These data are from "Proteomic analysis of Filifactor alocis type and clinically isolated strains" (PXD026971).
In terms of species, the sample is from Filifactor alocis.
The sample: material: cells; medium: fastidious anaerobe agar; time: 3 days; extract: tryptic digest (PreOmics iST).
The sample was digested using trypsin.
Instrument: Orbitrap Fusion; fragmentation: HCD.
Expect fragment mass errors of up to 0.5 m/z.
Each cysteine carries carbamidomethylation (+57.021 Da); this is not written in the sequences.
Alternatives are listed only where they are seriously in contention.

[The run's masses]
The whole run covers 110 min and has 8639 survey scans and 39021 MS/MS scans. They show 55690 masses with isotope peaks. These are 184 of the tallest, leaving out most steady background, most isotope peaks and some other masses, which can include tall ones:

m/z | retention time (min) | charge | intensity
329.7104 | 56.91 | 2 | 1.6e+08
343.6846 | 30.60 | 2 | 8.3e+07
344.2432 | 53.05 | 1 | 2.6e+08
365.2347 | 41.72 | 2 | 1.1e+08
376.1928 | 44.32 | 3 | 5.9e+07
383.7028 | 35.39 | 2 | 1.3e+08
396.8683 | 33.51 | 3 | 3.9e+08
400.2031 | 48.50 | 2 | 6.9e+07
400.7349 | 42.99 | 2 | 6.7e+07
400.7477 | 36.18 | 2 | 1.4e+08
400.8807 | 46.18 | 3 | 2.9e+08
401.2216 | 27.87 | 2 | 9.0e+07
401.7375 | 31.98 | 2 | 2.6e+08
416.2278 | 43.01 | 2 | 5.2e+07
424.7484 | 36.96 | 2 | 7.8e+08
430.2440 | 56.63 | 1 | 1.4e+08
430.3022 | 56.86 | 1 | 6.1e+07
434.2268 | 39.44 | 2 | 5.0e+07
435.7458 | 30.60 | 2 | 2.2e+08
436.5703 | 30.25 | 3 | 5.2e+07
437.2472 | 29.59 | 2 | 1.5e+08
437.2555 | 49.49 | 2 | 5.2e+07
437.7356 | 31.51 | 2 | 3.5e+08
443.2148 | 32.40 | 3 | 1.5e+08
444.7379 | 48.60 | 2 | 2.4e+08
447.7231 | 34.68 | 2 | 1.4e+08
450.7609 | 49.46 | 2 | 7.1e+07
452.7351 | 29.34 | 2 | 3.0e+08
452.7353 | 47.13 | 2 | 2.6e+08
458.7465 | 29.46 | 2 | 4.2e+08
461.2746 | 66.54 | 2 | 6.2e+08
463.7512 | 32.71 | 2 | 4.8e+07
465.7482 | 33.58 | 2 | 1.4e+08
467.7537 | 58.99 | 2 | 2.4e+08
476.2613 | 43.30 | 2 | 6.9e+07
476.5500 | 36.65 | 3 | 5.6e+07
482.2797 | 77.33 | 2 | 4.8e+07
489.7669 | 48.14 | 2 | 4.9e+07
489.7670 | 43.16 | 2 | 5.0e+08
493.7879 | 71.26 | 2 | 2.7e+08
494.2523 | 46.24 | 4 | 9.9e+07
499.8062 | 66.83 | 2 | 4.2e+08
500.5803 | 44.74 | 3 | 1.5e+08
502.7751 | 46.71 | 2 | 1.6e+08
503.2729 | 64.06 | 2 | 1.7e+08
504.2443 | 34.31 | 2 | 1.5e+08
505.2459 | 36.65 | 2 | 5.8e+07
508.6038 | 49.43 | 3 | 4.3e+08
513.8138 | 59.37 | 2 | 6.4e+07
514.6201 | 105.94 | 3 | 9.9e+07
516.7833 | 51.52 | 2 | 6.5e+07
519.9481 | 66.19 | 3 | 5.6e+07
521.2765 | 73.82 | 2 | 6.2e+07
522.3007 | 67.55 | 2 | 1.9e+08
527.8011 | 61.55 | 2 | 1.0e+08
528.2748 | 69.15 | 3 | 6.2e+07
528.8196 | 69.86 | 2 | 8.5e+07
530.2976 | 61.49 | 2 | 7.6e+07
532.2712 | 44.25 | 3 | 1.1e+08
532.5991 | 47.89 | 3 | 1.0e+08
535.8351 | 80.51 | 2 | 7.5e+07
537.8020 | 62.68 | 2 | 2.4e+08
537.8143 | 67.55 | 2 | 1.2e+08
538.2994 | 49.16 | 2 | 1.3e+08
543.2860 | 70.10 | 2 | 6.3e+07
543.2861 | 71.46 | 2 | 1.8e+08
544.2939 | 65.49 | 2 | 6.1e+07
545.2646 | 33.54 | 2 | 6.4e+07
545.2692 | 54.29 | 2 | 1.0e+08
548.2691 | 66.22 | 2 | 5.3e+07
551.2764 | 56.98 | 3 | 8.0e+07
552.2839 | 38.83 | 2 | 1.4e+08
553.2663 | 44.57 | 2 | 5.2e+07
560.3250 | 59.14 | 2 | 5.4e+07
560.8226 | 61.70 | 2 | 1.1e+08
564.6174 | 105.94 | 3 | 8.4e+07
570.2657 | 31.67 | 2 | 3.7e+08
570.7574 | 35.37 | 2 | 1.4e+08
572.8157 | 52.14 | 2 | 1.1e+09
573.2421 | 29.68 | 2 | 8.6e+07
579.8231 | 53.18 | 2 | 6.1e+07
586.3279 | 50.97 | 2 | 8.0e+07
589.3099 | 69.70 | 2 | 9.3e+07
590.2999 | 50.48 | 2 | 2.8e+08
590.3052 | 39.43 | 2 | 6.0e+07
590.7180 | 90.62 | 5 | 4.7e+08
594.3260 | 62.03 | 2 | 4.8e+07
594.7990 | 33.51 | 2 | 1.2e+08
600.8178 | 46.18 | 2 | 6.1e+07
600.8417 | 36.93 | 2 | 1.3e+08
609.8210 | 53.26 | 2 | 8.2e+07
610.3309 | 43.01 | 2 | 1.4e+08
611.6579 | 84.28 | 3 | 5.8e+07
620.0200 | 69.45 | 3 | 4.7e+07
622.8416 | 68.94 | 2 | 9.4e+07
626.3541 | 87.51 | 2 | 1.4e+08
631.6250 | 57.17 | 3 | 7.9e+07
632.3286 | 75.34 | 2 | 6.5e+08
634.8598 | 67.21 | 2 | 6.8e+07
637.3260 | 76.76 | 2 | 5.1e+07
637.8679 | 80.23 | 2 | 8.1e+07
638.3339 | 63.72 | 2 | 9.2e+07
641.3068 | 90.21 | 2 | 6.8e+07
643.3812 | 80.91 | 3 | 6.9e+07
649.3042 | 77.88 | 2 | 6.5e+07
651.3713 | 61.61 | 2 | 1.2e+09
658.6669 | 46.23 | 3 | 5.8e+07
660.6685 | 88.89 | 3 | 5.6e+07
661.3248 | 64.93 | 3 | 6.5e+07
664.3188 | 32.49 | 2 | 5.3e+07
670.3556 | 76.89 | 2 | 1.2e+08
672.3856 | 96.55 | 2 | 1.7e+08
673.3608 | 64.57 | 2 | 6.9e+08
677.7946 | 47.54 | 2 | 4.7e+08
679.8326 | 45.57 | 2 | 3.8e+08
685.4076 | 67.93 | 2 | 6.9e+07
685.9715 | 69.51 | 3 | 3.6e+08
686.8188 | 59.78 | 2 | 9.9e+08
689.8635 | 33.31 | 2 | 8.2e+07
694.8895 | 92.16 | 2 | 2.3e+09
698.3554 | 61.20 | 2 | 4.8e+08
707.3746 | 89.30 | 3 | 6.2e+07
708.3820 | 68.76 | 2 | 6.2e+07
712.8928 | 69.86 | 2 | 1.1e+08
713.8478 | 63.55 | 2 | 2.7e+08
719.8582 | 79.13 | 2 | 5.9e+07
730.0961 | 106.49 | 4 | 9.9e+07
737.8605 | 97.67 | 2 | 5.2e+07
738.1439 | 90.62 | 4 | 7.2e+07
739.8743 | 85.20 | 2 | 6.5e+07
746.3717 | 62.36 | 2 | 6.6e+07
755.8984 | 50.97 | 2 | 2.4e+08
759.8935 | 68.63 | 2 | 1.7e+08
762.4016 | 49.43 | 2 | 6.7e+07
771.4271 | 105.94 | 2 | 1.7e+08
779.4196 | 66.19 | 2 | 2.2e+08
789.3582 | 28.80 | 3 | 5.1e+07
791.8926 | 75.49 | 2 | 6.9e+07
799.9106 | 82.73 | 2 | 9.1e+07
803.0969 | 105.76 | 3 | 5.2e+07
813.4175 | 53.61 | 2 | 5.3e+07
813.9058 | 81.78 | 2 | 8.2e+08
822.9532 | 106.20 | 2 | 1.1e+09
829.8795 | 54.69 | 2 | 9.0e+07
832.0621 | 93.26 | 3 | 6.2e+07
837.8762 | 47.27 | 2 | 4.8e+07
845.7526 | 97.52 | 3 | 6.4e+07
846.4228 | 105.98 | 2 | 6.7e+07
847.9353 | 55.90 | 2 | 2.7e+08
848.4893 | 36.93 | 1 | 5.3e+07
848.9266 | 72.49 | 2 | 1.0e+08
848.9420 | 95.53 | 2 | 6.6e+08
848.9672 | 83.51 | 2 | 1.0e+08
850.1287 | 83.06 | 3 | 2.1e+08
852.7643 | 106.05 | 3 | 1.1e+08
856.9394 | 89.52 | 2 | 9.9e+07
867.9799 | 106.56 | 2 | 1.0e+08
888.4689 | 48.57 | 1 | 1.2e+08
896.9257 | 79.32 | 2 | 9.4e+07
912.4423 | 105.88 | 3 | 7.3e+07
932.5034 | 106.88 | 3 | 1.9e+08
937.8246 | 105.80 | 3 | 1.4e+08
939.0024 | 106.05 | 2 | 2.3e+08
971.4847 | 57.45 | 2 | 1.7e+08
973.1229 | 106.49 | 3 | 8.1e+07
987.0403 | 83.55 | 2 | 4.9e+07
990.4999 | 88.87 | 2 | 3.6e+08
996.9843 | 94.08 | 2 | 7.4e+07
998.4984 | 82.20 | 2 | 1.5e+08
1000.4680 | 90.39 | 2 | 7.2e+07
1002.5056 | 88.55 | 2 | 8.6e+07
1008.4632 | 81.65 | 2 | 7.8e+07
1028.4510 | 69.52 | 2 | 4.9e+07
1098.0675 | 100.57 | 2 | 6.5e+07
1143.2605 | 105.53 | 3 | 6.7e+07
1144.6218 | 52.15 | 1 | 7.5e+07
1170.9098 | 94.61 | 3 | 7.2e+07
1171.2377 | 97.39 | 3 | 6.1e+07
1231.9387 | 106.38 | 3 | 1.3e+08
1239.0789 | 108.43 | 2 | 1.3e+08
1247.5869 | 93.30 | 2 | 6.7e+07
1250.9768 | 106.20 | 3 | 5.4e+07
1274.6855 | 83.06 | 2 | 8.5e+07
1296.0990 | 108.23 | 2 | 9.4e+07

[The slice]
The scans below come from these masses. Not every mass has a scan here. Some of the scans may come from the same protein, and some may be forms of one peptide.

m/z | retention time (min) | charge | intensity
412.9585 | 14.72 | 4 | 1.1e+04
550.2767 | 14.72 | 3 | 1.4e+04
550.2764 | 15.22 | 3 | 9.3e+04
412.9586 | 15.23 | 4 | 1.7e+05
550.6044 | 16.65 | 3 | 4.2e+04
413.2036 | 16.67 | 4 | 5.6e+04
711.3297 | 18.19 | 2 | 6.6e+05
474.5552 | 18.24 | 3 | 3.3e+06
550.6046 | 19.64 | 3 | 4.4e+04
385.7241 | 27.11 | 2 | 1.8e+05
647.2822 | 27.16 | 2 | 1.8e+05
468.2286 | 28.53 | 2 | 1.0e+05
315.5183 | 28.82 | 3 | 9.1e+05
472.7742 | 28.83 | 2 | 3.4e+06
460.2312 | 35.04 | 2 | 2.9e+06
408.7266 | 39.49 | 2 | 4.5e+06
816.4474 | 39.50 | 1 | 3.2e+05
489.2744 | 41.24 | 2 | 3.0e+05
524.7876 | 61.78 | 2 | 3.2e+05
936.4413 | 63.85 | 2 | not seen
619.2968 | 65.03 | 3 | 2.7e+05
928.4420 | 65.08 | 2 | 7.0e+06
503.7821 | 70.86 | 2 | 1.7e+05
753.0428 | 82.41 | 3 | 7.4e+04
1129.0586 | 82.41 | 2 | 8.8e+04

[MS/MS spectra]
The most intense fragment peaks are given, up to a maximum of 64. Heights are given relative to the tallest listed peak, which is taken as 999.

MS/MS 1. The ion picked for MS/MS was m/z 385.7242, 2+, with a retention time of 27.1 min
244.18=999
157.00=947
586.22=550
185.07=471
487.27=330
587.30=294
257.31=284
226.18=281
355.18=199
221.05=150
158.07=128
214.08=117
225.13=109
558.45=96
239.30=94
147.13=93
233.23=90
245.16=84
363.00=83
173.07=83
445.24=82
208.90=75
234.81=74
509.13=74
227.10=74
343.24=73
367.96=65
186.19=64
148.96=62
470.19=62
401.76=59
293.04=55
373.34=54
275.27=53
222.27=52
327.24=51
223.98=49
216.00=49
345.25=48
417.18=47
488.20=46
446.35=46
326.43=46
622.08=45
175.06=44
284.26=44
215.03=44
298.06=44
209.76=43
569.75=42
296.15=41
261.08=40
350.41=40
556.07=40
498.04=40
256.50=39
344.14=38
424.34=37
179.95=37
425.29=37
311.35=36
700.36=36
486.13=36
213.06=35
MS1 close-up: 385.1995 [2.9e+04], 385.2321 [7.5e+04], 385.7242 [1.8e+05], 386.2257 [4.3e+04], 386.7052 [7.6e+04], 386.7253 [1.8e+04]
Top hit: ALVNEPK
Confidence: almost certain
Protein: Spermidine/putrescine import ATP-binding protein PotA (potA, D6GPU7)
Explained peaks: 244.18 (y2), 157.00 (a2), 586.22 (y5), 185.07 (b2), 487.27 (y4), 226.18 (y2-H2O), 355.18 (y3-H2O), 147.13 (y1), 470.19 (y4-NH3), 373.34 (y3), 488.20 (y4 13C), 284.26 (b3)

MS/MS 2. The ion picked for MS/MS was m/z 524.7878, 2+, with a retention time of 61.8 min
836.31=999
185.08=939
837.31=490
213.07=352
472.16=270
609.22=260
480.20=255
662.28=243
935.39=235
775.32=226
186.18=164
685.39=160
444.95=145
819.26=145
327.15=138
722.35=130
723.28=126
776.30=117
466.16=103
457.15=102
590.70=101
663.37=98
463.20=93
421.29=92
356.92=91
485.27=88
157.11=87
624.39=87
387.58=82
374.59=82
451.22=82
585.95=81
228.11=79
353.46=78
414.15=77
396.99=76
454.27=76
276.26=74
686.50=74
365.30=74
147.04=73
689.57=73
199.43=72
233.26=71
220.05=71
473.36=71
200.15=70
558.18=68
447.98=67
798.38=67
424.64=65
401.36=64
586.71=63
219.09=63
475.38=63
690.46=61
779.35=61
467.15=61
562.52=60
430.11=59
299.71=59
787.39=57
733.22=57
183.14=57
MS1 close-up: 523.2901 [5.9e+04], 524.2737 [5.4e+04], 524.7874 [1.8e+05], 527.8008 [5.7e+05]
Top hit: LVNLEGFEK
Confidence: almost certain
Protein: Spermidine/putrescine import ATP-binding protein PotA (potA, D6GPU7)
Explained peaks: 836.31 (y7), 185.08 (a2), 837.31 (y7 13C), 213.07 (b2), 609.22 (y5), 480.20 (y4), 935.39 (y8), 327.15 (b3), 722.35 (y6), 463.20 (y4-NH3), 147.04 (y1)

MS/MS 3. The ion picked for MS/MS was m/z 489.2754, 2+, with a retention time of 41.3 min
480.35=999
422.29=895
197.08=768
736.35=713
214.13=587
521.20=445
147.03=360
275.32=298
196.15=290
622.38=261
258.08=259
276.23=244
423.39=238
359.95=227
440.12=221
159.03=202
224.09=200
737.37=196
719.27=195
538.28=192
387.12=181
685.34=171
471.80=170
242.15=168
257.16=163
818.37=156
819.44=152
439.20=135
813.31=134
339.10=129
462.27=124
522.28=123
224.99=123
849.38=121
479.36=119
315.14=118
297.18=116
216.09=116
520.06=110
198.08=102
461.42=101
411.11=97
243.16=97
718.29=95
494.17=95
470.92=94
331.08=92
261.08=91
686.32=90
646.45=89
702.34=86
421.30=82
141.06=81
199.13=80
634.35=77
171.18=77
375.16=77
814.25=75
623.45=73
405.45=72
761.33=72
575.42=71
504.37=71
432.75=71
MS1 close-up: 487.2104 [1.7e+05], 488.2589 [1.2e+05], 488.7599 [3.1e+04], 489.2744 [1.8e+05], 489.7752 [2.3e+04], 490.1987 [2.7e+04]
Top hit: QINTVFQK
Confidence: almost certain
Protein: Spermidine/putrescine import ATP-binding protein PotA (potA, D6GPU7)
Explained peaks: 480.35 (prec-H2O++), 422.29 (y3), 736.35 (y6), 214.13 (a2), 521.20 (y4), 147.03 (y1), 275.32 (y2), 622.38 (y5), 423.39 (y3 13C), 440.12 (b4-NH3), 224.09 (b2-H2O), 737.37 (y6 13C), 538.28 (b5-H2O), 685.34 (b6-H2O), 242.15 (b2), 257.16 (y2-H2O), 439.20 (b4-H2O), 339.10 (b3-NH3), 522.28 (y4 13C), 849.38 (y7), 623.45 (y5 13C), 504.37 (y4-NH3)

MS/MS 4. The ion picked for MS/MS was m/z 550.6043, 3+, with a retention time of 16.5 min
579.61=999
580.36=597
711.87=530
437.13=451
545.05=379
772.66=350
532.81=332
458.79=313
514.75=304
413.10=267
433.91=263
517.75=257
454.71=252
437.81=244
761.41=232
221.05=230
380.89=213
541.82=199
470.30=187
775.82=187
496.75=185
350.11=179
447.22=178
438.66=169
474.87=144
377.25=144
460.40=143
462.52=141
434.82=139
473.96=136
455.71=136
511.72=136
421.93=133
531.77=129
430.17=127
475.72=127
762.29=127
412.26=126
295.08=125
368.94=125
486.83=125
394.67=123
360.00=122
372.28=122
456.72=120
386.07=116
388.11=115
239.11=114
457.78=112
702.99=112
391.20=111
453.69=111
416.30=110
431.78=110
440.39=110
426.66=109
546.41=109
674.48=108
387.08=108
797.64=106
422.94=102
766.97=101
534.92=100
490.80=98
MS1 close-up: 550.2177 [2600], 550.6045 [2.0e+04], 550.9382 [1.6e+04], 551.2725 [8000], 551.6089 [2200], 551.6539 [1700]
Top hit: VKDNEN(+0.98)STSEEIRK
Confidence: more likely than not
Not ruled out: VKDN(+0.98)ENSTSEEIRK [less likely]
The peaks do not settle the modification site.
Protein: Chaperone protein DnaK (dnaK, D6GR87)
Explained peaks, taking the likeliest candidate: 711.87 (y12++), 532.81 (y9++), 761.41 (y6), 775.82 (y13++), 762.29 (y6 13C), 394.67 (b7++), 416.30 (y3), 431.78 (y7++), 674.48 (y5 or b12++)

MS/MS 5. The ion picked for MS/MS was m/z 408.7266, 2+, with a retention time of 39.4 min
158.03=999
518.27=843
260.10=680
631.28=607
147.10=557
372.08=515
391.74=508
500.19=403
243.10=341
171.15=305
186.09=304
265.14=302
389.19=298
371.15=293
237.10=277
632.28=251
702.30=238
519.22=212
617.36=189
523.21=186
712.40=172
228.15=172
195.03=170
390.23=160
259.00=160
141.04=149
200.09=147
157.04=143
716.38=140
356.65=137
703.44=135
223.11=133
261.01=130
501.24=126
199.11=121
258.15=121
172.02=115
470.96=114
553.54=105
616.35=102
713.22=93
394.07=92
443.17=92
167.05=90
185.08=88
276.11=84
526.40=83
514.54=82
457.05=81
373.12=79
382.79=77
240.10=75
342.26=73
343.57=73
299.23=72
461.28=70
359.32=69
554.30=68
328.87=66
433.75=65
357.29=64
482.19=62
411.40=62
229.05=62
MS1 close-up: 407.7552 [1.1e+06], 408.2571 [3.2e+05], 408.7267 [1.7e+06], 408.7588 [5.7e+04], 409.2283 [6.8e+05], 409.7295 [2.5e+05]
Top hit: NALEELK
Confidence: almost certain
Protein: Chaperone protein DnaK (dnaK, D6GR87)
Explained peaks: 158.03 (a2), 518.27 (y4), 260.10 (y2), 631.28 (y5), 147.10 (y1), 243.10 (y2-NH3), 186.09 (b2), 389.19 (y3), 371.15 (y3-H2O), 632.28 (y5 13C), 702.30 (y6), 519.22 (y4 13C), 703.44 (y6 13C), 299.23 (b3)

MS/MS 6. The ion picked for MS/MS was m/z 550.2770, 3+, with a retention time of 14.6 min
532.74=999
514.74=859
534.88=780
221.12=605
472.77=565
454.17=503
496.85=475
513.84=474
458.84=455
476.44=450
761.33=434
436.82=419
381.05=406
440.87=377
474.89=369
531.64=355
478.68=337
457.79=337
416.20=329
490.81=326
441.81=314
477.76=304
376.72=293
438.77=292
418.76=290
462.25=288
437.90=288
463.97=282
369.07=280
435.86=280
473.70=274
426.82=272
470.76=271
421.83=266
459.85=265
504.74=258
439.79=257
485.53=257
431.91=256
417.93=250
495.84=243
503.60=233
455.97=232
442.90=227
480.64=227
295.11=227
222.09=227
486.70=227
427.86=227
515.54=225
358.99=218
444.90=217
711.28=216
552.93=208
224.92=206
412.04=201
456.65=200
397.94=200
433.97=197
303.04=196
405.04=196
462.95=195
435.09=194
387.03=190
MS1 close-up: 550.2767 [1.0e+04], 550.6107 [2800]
Top hit: VKDNENSTSEEIRK
Confidence: almost certain
Protein: Chaperone protein DnaK (dnaK, D6GR87)
Explained peaks: 532.74 (y9++), 761.33 (y6), 416.20 (y3), 431.91 (y7++), 444.90 (b8++), 711.28 (y12++), 552.93 (b10++), 303.04 (y2)

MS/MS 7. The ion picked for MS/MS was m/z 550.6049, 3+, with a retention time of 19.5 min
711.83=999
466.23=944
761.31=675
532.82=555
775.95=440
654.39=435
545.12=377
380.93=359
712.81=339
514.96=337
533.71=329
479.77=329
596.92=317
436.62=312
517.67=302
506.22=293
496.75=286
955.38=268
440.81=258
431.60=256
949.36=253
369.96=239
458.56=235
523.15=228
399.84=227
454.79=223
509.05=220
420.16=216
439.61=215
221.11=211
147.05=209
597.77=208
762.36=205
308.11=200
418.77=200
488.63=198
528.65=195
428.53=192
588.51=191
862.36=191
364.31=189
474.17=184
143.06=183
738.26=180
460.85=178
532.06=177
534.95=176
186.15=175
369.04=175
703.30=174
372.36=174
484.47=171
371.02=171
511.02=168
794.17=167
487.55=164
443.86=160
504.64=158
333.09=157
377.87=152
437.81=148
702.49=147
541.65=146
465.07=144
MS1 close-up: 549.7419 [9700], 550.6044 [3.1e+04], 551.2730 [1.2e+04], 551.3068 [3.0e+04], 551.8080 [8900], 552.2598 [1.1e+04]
Top hit: VKDN(+0.98)ENSTSEEIRK
Confidence: more likely than not
Not ruled out: VKDNEN(+0.98)STSEEIRK [less likely]
The peaks do not settle the modification site.
Protein: Chaperone protein DnaK (dnaK, D6GR87)
Explained peaks, taking the likeliest candidate: 711.83 (y12++), 761.31 (y6), 775.95 (y13++), 654.39 (y11++), 545.12 (y4), 479.77 (b9-H2O++), 596.92 (y10++), 517.67 (y13+++), 431.60 (y7++), 949.36 (y8), 147.05 (y1), 762.36 (y6 13C), 488.63 (b9++), 862.36 (y7), 532.06 (y9++)

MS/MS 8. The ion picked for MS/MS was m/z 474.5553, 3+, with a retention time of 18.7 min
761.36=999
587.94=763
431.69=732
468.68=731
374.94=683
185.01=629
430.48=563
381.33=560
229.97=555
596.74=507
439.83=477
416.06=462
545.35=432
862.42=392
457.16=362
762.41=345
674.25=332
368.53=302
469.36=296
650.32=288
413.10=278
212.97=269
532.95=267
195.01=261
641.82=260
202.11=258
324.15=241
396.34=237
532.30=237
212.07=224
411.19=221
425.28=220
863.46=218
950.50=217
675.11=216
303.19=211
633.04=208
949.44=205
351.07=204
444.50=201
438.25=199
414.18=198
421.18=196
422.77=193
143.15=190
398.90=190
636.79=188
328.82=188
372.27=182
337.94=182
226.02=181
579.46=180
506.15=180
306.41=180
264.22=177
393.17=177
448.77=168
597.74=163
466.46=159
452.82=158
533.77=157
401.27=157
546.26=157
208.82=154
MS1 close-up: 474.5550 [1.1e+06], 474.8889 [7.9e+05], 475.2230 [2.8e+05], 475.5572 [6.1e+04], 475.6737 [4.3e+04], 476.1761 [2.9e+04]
Against scan 6, the neutral mass is about 227.17 Da lighter. Shared peaks include that scan's y2, y3, y6, y7++ and y9++.
Top hit: DNENSTSEEIRK
Confidence: almost certain
Protein: Chaperone protein DnaK (dnaK, D6GR87)
Explained peaks: 761.36 (y6), 431.69 (y7++), 468.68 (prec-H2O+++), 374.94 (b7++), 381.33 (y6++), 229.97 (b2), 596.74 (y10++), 416.06 (y3), 545.35 (y4), 862.42 (y7), 762.41 (y6 13C), 674.25 (y5), 212.97 (b2-NH3), 202.11 (a2), 532.30 (y9++), 212.07 (b2-H2O), 863.46 (y7 13C), 303.19 (y2), 949.44 (y8), 546.26 (y4 13C), 208.82 (y3++)

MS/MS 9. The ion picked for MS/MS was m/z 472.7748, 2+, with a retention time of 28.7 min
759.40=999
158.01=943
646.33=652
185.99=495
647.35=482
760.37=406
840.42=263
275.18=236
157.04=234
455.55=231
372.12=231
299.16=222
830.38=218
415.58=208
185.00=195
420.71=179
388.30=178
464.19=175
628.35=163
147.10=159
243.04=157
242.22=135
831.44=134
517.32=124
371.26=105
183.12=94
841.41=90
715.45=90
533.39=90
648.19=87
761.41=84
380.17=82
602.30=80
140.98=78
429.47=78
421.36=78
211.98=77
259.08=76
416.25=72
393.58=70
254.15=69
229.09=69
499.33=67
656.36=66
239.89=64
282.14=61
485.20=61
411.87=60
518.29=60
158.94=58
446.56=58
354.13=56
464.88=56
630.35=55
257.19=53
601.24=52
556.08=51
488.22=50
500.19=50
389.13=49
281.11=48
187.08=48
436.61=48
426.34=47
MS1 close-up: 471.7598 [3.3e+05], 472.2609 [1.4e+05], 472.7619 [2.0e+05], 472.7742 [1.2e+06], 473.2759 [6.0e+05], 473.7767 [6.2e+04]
Relative to scan 5, this peptide measures about 128.10 Da heavier. Shared peaks include that scan's b2, b3 and y1. Shifted by that mass: scan 5's y2 to 388.30 (y3 here), y3 to 517.32 (y4 here), y4 to 646.33 (y5 here), y5 to 759.40 (y6 here), y6 to 830.38 (y7 here).
Top hit: NALEELKK
Confidence: almost certain
Protein: Chaperone protein DnaK (dnaK, D6GR87)
Explained peaks: 759.40 (y6), 158.01 (a2), 646.33 (y5), 185.99 (b2), 760.37 (y6 13C), 275.18 (y2), 299.16 (b3), 830.38 (y7), 388.30 (y3), 628.35 (y5-H2O), 147.10 (y1), 831.44 (y7 13C), 517.32 (y4), 371.26 (y3-NH3 or y6-H2O++), 380.17 (y6++), 499.33 (y4-H2O), 282.14 (b3-NH3), 257.19 (y2-H2O), 389.13 (y3 13C), 281.11 (b3-H2O)

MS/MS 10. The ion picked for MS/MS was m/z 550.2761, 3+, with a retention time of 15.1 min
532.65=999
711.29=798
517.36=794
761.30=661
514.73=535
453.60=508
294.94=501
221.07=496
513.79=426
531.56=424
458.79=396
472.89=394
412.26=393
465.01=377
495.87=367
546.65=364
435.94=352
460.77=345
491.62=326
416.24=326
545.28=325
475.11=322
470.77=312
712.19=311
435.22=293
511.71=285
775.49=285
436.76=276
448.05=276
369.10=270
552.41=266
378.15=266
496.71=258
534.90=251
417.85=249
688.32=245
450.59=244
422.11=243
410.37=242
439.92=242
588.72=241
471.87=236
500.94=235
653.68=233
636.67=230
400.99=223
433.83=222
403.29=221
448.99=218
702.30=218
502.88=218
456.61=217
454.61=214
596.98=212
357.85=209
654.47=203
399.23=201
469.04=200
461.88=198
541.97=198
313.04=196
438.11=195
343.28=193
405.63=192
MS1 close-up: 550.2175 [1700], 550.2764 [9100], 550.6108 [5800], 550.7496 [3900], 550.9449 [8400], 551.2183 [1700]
The same precursor as scan 6 and at about the same time. Recurring here: scan 6's y3, y6, y9++ and y12++.
Top hit: VKDNENSTSEEIRK
Confidence: almost certain
Protein: Chaperone protein DnaK (dnaK, D6GR87)
Explained peaks: 532.65 (y9++), 711.29 (y12++), 517.36 (y13+++), 761.30 (y6), 416.24 (y3), 545.28 (y4), 475.11 (y8++), 775.49 (y13++), 653.68 (y11++), 596.98 (y10++), 399.23 (y3-NH3), 343.28 (b3)

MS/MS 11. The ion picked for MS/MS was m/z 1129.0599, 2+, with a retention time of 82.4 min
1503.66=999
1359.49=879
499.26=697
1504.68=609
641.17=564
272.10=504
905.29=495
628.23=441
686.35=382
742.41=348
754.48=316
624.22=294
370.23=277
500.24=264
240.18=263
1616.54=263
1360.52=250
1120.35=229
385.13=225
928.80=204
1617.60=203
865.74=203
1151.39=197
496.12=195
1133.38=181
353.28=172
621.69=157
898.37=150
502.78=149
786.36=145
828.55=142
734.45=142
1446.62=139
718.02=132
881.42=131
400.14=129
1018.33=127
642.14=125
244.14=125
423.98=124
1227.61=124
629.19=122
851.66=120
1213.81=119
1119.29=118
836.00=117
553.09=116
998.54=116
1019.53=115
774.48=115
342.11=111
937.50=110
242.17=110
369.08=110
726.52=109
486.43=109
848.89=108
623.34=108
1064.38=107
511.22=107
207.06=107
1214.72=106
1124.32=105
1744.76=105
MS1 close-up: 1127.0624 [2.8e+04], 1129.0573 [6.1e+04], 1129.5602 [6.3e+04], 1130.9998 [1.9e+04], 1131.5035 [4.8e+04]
Top hit: DGVIQQIGSPEDIYNEPINR
Confidence: almost certain
Protein: Spermidine/putrescine import ATP-binding protein PotA (potA, D6GPU7)
Explained peaks: 1503.66 (y13), 1359.49 (y11), 499.26 (y4), 1504.68 (y13 13C), 641.17 (b6), 272.10 (b3), 905.29 (y7), 628.23 (y5), 742.41 (y6), 754.48 (b7), 624.22 (b6-NH3), 500.24 (y4 13C), 1616.54 (y14), 1360.52 (y11 13C), 385.13 (b4), 1617.60 (y14 13C), 496.12 (b5-NH3), 1133.38 (y9), 898.37 (b9), 1446.62 (y12), 881.42 (b9-NH3), 1018.33 (y8), 642.14 (b6 13C), 244.14 (a3), 629.19 (y5 13C), 623.34 (b6-H2O), 1124.32 (b11), 1744.76 (y15)

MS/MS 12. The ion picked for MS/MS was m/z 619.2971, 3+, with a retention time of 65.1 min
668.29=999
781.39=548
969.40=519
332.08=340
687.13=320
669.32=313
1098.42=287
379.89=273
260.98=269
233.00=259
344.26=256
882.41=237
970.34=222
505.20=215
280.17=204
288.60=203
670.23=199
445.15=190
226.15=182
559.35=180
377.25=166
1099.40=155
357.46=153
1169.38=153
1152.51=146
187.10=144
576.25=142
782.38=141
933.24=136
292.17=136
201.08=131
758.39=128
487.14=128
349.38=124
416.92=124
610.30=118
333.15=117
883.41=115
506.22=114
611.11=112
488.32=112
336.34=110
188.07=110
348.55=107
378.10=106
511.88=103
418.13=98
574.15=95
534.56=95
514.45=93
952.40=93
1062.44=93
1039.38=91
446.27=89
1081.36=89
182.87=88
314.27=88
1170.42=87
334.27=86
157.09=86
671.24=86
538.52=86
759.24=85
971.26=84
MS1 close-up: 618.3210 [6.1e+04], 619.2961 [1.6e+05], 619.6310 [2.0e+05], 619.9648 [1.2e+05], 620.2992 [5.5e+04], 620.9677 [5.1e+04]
Top hit: MEALNQAESTIYQTEK
Confidence: almost certain
Protein: Chaperone protein DnaK (dnaK, D6GR87)
Explained peaks: 668.29 (y5), 781.39 (y6), 969.40 (y8), 332.08 (b3), 687.13 (b6), 669.32 (y5 13C), 1098.42 (y9), 260.98 (b2), 233.00 (a2), 882.41 (y7), 970.34 (y8 13C), 505.20 (y4), 445.15 (b4), 377.25 (y3), 1099.40 (y9 13C), 1152.51 (y10-NH3), 782.38 (y6 13C), 758.39 (b7), 487.14 (y4-H2O), 883.41 (y7 13C), 952.40 (y8-NH3), 538.52 (b10++)

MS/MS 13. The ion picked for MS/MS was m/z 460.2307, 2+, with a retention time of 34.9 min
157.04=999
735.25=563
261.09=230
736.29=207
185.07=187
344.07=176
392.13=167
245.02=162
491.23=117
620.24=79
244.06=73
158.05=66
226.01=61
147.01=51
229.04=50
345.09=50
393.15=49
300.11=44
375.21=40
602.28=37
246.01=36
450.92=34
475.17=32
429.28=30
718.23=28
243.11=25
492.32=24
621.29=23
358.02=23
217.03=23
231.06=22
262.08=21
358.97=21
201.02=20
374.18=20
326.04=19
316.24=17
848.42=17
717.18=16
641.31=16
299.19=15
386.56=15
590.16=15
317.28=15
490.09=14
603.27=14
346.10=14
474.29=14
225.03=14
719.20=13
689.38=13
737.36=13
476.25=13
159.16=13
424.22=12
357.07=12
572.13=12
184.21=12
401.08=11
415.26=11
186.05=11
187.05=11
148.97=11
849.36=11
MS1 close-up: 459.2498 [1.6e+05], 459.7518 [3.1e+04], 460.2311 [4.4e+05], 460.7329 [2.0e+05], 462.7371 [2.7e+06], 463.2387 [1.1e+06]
Top hit: AIDEVMNK
Confidence: almost certain
Protein: Chaperone protein DnaK (dnaK, D6GR87)
Explained peaks: 157.04 (a2), 735.25 (y6), 261.09 (y2), 736.29 (y6 13C), 185.07 (b2), 392.13 (y3), 491.23 (y4), 620.24 (y5), 244.06 (y2-NH3), 147.01 (y1), 393.15 (y3 13C), 300.11 (b3), 375.21 (y3-NH3), 602.28 (y5-H2O), 429.28 (b4), 718.23 (y6-NH3), 243.11 (y2-H2O), 492.32 (y4 13C), 621.29 (y5 13C), 374.18 (y3-H2O), 719.20 (y6-NH3 13C)

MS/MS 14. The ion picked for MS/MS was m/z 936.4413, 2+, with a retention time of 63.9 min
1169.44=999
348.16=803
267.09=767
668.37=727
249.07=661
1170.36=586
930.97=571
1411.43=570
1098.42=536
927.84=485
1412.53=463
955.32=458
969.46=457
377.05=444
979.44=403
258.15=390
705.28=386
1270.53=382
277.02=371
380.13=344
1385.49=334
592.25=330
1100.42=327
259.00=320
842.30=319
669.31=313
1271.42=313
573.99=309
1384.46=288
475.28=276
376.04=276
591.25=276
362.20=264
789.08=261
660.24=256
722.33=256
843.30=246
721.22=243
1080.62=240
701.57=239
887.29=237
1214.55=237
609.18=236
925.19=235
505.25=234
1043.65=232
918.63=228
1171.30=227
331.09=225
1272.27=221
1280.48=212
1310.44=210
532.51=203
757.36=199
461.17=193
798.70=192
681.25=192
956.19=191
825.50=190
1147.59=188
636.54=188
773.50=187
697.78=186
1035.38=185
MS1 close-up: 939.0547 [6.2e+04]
Against scan 12, the neutral mass is about 16.00 Da heavier. Recurring here: that scan's y3, y4, y5, y8 and y9. Moved by the same mass: scan 12's b2 to 277.02, b3 to 348.16, b4 to 461.17.
Top hit: M(+15.99)EALNQAESTIYQTEK
Confidence: almost certain
Protein: Chaperone protein DnaK (dnaK, D6GR87)
Explained peaks: 1169.44 (y10), 348.16 (b3), 668.37 (y5), 249.07 (a2), 1170.36 (y10 13C), 1411.43 (y12), 1098.42 (y9), 1412.53 (y12 13C), 969.46 (y8), 377.05 (y3), 277.02 (b2), 669.31 (y5 13C), 505.25 (y4), 1280.48 (y11-NH3), 757.36 (b7-NH3), 461.17 (b4)

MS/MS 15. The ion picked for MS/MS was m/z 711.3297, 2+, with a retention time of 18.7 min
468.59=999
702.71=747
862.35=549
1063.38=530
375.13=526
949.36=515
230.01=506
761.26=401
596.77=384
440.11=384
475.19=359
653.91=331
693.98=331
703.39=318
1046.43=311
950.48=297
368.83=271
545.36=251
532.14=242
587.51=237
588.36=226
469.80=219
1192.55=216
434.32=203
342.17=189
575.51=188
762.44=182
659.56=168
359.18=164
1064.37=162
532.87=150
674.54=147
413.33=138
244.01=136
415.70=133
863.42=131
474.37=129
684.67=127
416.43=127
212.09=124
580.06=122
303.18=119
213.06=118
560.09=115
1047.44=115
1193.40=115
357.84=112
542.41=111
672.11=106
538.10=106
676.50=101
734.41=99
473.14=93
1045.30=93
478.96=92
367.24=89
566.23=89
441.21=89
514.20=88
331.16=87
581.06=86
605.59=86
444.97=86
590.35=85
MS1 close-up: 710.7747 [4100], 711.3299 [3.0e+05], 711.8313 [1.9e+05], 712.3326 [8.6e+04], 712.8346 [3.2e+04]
Same neutral mass as scan 8, in a different charge state and at about the same time. Recurring here: scan 8's b2, y2, y3, y4, y6, y7, y8 and y10++.
Top hit: DNENSTSEEIRK
Confidence: almost certain
Protein: Chaperone protein DnaK (dnaK, D6GR87)
Explained peaks: 702.71 (prec-H2O++), 862.35 (y7), 1063.38 (y9), 949.36 (y8), 230.01 (b2), 761.26 (y6), 596.77 (y10++), 475.19 (y8++), 653.91 (y11++), 950.48 (y8 13C), 545.36 (y4), 532.14 (a5 or y9++), 1192.55 (y10), 762.44 (y6 13C), 359.18 (b3), 1064.37 (y9 13C), 863.42 (y7 13C), 416.43 (y3), 212.09 (b2-H2O), 303.18 (y2), 560.09 (b5), 1193.40 (y10 13C), 473.14 (b4), 331.16 (a3), 444.97 (a4)

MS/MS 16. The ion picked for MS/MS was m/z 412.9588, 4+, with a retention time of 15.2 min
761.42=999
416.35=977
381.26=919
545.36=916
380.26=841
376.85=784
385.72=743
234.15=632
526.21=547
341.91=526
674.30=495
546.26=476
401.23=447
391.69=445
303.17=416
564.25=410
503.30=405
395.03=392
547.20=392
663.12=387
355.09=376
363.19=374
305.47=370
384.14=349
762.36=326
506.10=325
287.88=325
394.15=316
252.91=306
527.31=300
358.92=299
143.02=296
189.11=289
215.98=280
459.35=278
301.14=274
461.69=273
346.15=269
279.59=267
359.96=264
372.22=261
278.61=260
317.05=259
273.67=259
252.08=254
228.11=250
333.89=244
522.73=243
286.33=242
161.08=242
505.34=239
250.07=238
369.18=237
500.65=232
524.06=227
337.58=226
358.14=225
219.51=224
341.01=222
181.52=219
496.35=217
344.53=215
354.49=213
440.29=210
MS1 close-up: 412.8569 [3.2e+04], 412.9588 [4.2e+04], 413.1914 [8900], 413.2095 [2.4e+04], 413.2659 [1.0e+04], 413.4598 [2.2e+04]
Same neutral mass as scan 10, at another charge and at about the same time. Recurring here: that scan's y3, y4 and y6.
Top hit: VKDNENSTSEEIRK
Confidence: almost certain
Protein: Chaperone protein DnaK (dnaK, D6GR87)
Explained peaks: 761.42 (y6), 416.35 (y3), 545.36 (y4), 674.30 (y5), 303.17 (y2), 762.36 (y6 13C), 394.15 (b7++), 228.11 (b2)

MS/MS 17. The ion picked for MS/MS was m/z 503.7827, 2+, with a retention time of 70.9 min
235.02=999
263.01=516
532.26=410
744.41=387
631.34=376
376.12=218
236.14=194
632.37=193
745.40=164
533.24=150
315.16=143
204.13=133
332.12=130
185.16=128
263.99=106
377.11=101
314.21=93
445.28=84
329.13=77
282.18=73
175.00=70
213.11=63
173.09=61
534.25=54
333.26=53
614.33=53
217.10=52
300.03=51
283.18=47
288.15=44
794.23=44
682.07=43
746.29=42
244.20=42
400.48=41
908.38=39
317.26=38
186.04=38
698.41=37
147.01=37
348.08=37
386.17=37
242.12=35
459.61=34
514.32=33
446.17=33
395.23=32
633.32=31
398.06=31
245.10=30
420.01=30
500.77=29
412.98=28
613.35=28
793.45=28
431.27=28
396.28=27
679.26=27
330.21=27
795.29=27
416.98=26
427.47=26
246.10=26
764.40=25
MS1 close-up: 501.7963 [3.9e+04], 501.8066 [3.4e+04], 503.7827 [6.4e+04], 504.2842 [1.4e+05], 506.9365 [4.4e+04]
Top hit: DFLVSIQGK
Confidence: almost certain
Protein: Spermidine/putrescine import ATP-binding protein PotA (potA, D6GPU7)
Explained peaks: 235.02 (a2), 263.01 (b2), 532.26 (y5), 744.41 (y7), 631.34 (y6), 376.12 (b3), 632.37 (y6 13C), 745.40 (y7 13C), 533.24 (y5 13C), 315.16 (y3-NH3), 204.13 (y2), 332.12 (y3), 314.21 (y3-H2O), 445.28 (y4), 614.33 (y6-NH3), 147.01 (y1), 348.08 (a3), 514.32 (y5-H2O), 446.17 (y4 13C), 613.35 (y6-H2O)

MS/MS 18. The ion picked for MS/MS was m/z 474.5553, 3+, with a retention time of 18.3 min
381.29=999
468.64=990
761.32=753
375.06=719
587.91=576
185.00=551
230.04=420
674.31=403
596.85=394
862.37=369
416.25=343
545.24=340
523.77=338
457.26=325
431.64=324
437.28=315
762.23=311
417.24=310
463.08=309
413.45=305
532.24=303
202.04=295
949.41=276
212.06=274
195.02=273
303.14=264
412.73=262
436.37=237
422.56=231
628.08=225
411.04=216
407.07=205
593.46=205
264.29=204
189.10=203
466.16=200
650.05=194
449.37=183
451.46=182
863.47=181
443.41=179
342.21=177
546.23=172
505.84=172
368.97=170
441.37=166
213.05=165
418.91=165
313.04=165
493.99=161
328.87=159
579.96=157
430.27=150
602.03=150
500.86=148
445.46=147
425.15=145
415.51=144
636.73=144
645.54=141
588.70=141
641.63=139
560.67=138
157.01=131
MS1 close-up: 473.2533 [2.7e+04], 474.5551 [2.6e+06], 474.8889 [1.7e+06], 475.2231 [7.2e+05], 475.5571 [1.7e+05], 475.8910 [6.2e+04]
The same precursor as scan 8 and at about the same time. The peaks in common include scan 8's y5, y6, y6++, y7, y7++, y8, y9++ and y10++.
Top hit: DNENSTSEEIRK
Confidence: almost certain
Protein: Chaperone protein DnaK (dnaK, D6GR87)
Explained peaks: 381.29 (y6++), 468.64 (prec-H2O+++), 761.32 (y6), 375.06 (b7++), 230.04 (b2), 674.31 (y5), 596.85 (y10++), 862.37 (y7), 416.25 (y3), 545.24 (y4), 431.64 (y7++), 762.23 (y6 13C), 532.24 (y9++), 202.04 (a2), 949.41 (y8), 303.14 (y2), 863.47 (y7 13C), 430.27 (b8-H2O++ or y11-H2O+++), 560.67 (b10++)

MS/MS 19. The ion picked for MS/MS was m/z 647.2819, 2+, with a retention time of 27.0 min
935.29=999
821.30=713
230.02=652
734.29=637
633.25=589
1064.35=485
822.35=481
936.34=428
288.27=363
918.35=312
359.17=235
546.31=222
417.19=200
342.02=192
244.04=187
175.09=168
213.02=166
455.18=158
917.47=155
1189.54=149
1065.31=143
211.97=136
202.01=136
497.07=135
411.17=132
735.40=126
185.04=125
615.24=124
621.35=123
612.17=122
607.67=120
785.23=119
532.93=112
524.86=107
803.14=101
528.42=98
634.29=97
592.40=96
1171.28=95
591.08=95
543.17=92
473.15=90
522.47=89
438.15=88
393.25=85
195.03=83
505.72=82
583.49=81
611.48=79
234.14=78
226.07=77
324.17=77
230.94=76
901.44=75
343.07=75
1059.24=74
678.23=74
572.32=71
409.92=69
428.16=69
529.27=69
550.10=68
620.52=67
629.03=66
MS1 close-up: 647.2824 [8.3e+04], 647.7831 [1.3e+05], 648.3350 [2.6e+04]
Compared with scan 8, the neutral mass is about 128.09 Da lighter. Shared peaks include scan 8's b2. Moved by the same mass: scan 8's y2 to 175.09 (y1 here), y3 to 288.27 (y2 here), y4 to 417.19 (y3 here), y5 to 546.31 (y4 here), y6 to 633.25 (y5 here).
Top hit: DNENSTSEEIR
Confidence: almost certain
Protein: Chaperone protein DnaK (dnaK, D6GR87)
Explained peaks: 935.29 (y8), 821.30 (y7), 230.02 (b2), 734.29 (y6), 633.25 (y5), 1064.35 (y9), 822.35 (y7 13C), 936.34 (y8 13C), 288.27 (y2), 918.35 (y8-NH3), 546.31 (y4), 417.19 (y3), 342.02 (b3-NH3), 175.09 (y1), 213.02 (b2-NH3), 455.18 (b4-H2O), 1065.31 (y9 13C), 211.97 (b2-H2O), 202.01 (a2), 411.17 (y7++), 735.40 (y6 13C), 615.24 (y5-H2O), 532.93 (y9++), 634.29 (y5 13C), 543.17 (b5-NH3), 473.15 (b4)

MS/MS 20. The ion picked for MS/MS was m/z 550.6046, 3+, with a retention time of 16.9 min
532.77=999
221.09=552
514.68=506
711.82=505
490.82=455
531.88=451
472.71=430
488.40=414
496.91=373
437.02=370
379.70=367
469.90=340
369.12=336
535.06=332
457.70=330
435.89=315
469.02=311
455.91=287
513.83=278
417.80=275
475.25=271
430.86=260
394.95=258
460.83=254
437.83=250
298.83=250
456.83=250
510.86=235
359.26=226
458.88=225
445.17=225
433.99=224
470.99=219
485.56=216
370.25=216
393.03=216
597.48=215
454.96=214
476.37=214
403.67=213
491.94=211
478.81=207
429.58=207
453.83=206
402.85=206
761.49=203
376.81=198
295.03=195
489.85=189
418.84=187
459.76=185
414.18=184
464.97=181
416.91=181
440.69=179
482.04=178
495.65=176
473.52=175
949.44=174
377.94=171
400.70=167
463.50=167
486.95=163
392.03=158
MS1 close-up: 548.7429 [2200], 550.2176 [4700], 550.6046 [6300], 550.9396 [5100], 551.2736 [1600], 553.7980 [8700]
Relative to scan 6, the neutral mass is about 0.98 Da heavier. Shared peaks include scan 6's b8++, y6 and y9++.
Top hit: VKDNEN(+0.98)STSEEIRK
Confidence: highly likely
Not ruled out: VKDN(+0.98)ENSTSEEIRK [less likely]
The peaks do not settle the modification site.
Protein: Chaperone protein DnaK (dnaK, D6GR87)
Explained peaks, taking the likeliest candidate: 532.77 (y9++), 711.82 (y12++), 475.25 (y8++ or y12+++), 394.95 (b7++), 445.17 (b8++), 597.48 (y10++), 761.49 (y6), 949.44 (y8)

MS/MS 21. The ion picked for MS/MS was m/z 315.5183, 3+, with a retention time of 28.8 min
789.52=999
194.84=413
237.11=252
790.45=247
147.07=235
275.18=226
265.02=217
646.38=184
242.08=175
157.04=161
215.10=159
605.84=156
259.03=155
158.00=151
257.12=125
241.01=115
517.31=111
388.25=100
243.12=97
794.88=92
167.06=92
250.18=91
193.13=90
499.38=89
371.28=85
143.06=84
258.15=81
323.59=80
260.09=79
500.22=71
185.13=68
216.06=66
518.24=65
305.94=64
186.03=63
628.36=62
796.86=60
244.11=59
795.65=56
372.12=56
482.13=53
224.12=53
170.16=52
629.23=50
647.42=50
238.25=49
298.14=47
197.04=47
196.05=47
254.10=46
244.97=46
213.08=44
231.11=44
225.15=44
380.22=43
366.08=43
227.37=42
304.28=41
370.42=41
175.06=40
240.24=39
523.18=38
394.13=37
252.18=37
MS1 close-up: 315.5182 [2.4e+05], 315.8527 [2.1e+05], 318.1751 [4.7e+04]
Same neutral mass as scan 9, in a different charge state and at about the same time. Shared peaks include scan 9's y1, y2, y3, y4, y5 and y6++.
Top hit: NALEELKK
Confidence: almost certain
Protein: Chaperone protein DnaK (dnaK, D6GR87)
Explained peaks: 194.84 (y3++), 147.07 (y1), 275.18 (y2), 646.38 (y5), 215.10 (b4++), 259.03 (y4++), 257.12 (y2-H2O), 517.31 (y4), 388.25 (y3), 250.18 (y4-H2O++), 371.28 (y3-NH3 or y6-H2O++), 323.59 (y5++), 628.36 (y5-H2O), 647.42 (y5 13C), 380.22 (y6++)

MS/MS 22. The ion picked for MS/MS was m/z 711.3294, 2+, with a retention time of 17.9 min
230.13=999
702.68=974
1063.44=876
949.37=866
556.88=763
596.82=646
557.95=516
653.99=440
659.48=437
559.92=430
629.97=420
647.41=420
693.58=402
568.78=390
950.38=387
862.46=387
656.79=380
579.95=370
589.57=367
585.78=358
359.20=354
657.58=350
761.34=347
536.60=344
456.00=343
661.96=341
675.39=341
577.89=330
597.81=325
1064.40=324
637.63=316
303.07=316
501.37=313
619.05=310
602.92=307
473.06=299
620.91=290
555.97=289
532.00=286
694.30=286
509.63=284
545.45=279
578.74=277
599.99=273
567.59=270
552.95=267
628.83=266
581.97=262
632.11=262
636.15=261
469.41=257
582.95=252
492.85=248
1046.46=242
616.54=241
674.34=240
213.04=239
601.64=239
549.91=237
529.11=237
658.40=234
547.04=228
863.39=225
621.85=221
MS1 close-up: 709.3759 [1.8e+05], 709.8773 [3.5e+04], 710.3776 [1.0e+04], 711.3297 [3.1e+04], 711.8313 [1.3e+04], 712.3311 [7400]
Same neutral mass as scan 8, at another charge. The peaks in common include that scan's b2, y2, y4, y5, y6, y7, y8 and y10++.
Top hit: DNENSTSEEIRK
Confidence: almost certain
Protein: Chaperone protein DnaK (dnaK, D6GR87)
Explained peaks: 230.13 (b2), 702.68 (prec-H2O++), 1063.44 (y9), 949.37 (y8), 596.82 (y10++), 653.99 (y11++), 950.38 (y8 13C), 862.46 (y7), 359.20 (b3), 761.34 (y6), 1064.40 (y9 13C), 303.07 (y2), 473.06 (b4), 532.00 (a5 or y9++), 545.45 (y4), 1046.46 (y9-NH3), 674.34 (y5), 213.04 (b2-NH3), 863.39 (y7 13C)

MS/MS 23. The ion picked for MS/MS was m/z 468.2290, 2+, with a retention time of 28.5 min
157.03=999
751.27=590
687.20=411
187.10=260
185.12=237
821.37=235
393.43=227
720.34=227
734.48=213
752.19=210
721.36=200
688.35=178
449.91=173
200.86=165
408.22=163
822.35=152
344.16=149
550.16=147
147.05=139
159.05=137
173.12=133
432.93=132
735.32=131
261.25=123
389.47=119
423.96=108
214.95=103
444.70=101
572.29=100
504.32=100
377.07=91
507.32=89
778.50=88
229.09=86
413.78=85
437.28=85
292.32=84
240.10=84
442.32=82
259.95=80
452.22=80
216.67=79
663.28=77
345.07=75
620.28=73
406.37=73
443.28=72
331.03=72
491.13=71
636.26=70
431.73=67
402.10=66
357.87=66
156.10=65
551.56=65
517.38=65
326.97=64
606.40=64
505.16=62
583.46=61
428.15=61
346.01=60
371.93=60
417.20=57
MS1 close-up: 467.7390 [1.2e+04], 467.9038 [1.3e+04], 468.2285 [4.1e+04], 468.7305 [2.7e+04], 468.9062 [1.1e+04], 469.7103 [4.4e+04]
Relative to scan 13, the neutral mass is about 16.00 Da heavier. Recurring here: scan 13's b2, y1 and y2. Shifted by that mass: that scan's y3 to 408.22, y4 to 507.32, y5 to 636.26, y6 to 751.27.
Top hit: AIDEVM(+15.99)NK
Confidence: almost certain
Protein: Chaperone protein DnaK (dnaK, D6GR87)
Explained peaks: 157.03 (a2), 751.27 (y6), 185.12 (b2), 752.19 (y6 13C), 408.22 (y3), 147.05 (y1), 432.93 (y7++), 261.25 (y2), 507.32 (y4), 636.26 (y5)

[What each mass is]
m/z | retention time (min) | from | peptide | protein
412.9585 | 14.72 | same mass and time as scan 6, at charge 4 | VKDNENSTSEEIRK | dnaK
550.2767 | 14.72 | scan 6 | VKDNENSTSEEIRK | dnaK
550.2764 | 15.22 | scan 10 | VKDNENSTSEEIRK | dnaK
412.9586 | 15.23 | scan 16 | VKDNENSTSEEIRK | dnaK
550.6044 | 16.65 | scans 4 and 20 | VKDNEN(+0.98)STSEEIRK (site uncertain) | dnaK
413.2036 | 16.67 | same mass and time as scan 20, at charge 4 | VKDNEN(+0.98)STSEEIRK (site uncertain) | dnaK
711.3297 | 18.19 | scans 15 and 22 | DNENSTSEEIRK | dnaK
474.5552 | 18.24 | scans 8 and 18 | DNENSTSEEIRK | dnaK
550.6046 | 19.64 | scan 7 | VKDN(+0.98)ENSTSEEIRK (site uncertain) | dnaK
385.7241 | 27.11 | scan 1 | ALVNEPK | potA
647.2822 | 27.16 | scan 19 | DNENSTSEEIR | dnaK
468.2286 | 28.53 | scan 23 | AIDEVM(+15.99)NK | dnaK
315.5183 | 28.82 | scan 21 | NALEELKK | dnaK
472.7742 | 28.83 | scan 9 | NALEELKK | dnaK
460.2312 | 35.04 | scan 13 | AIDEVMNK | dnaK
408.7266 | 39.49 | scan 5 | NALEELK | dnaK
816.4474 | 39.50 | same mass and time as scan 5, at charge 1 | NALEELK | dnaK
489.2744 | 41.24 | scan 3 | QINTVFQK | potA
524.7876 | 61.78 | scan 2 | LVNLEGFEK | potA
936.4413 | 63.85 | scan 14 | M(+15.99)EALNQAESTIYQTEK | dnaK
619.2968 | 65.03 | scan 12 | MEALNQAESTIYQTEK | dnaK
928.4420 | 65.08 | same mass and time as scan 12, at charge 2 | MEALNQAESTIYQTEK | dnaK
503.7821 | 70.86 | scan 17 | DFLVSIQGK | potA
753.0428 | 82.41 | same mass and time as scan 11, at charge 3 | DGVIQQIGSPEDIYNEPINR | potA
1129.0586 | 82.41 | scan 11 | DGVIQQIGSPEDIYNEPINR | potA

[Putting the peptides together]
- Scans 1, 2, 3, 11 and 17: 5 peptides of Spermidine/putrescine import ATP-binding protein PotA (potA, D6GPU7). These scans cover residues 80-87, 124-132, 151-157, 213-232 and 251-259 of its 351 residues.
- Scans 4, 5, 6, 7, 8, 9, 10, 12, 13, 14, 15, 16, 18, 19, 20, 21, 22 and 23: 7 peptides of Chaperone protein DnaK (dnaK, D6GR87). These scans cover residues 505-520 and 539-568 of its 611 residues.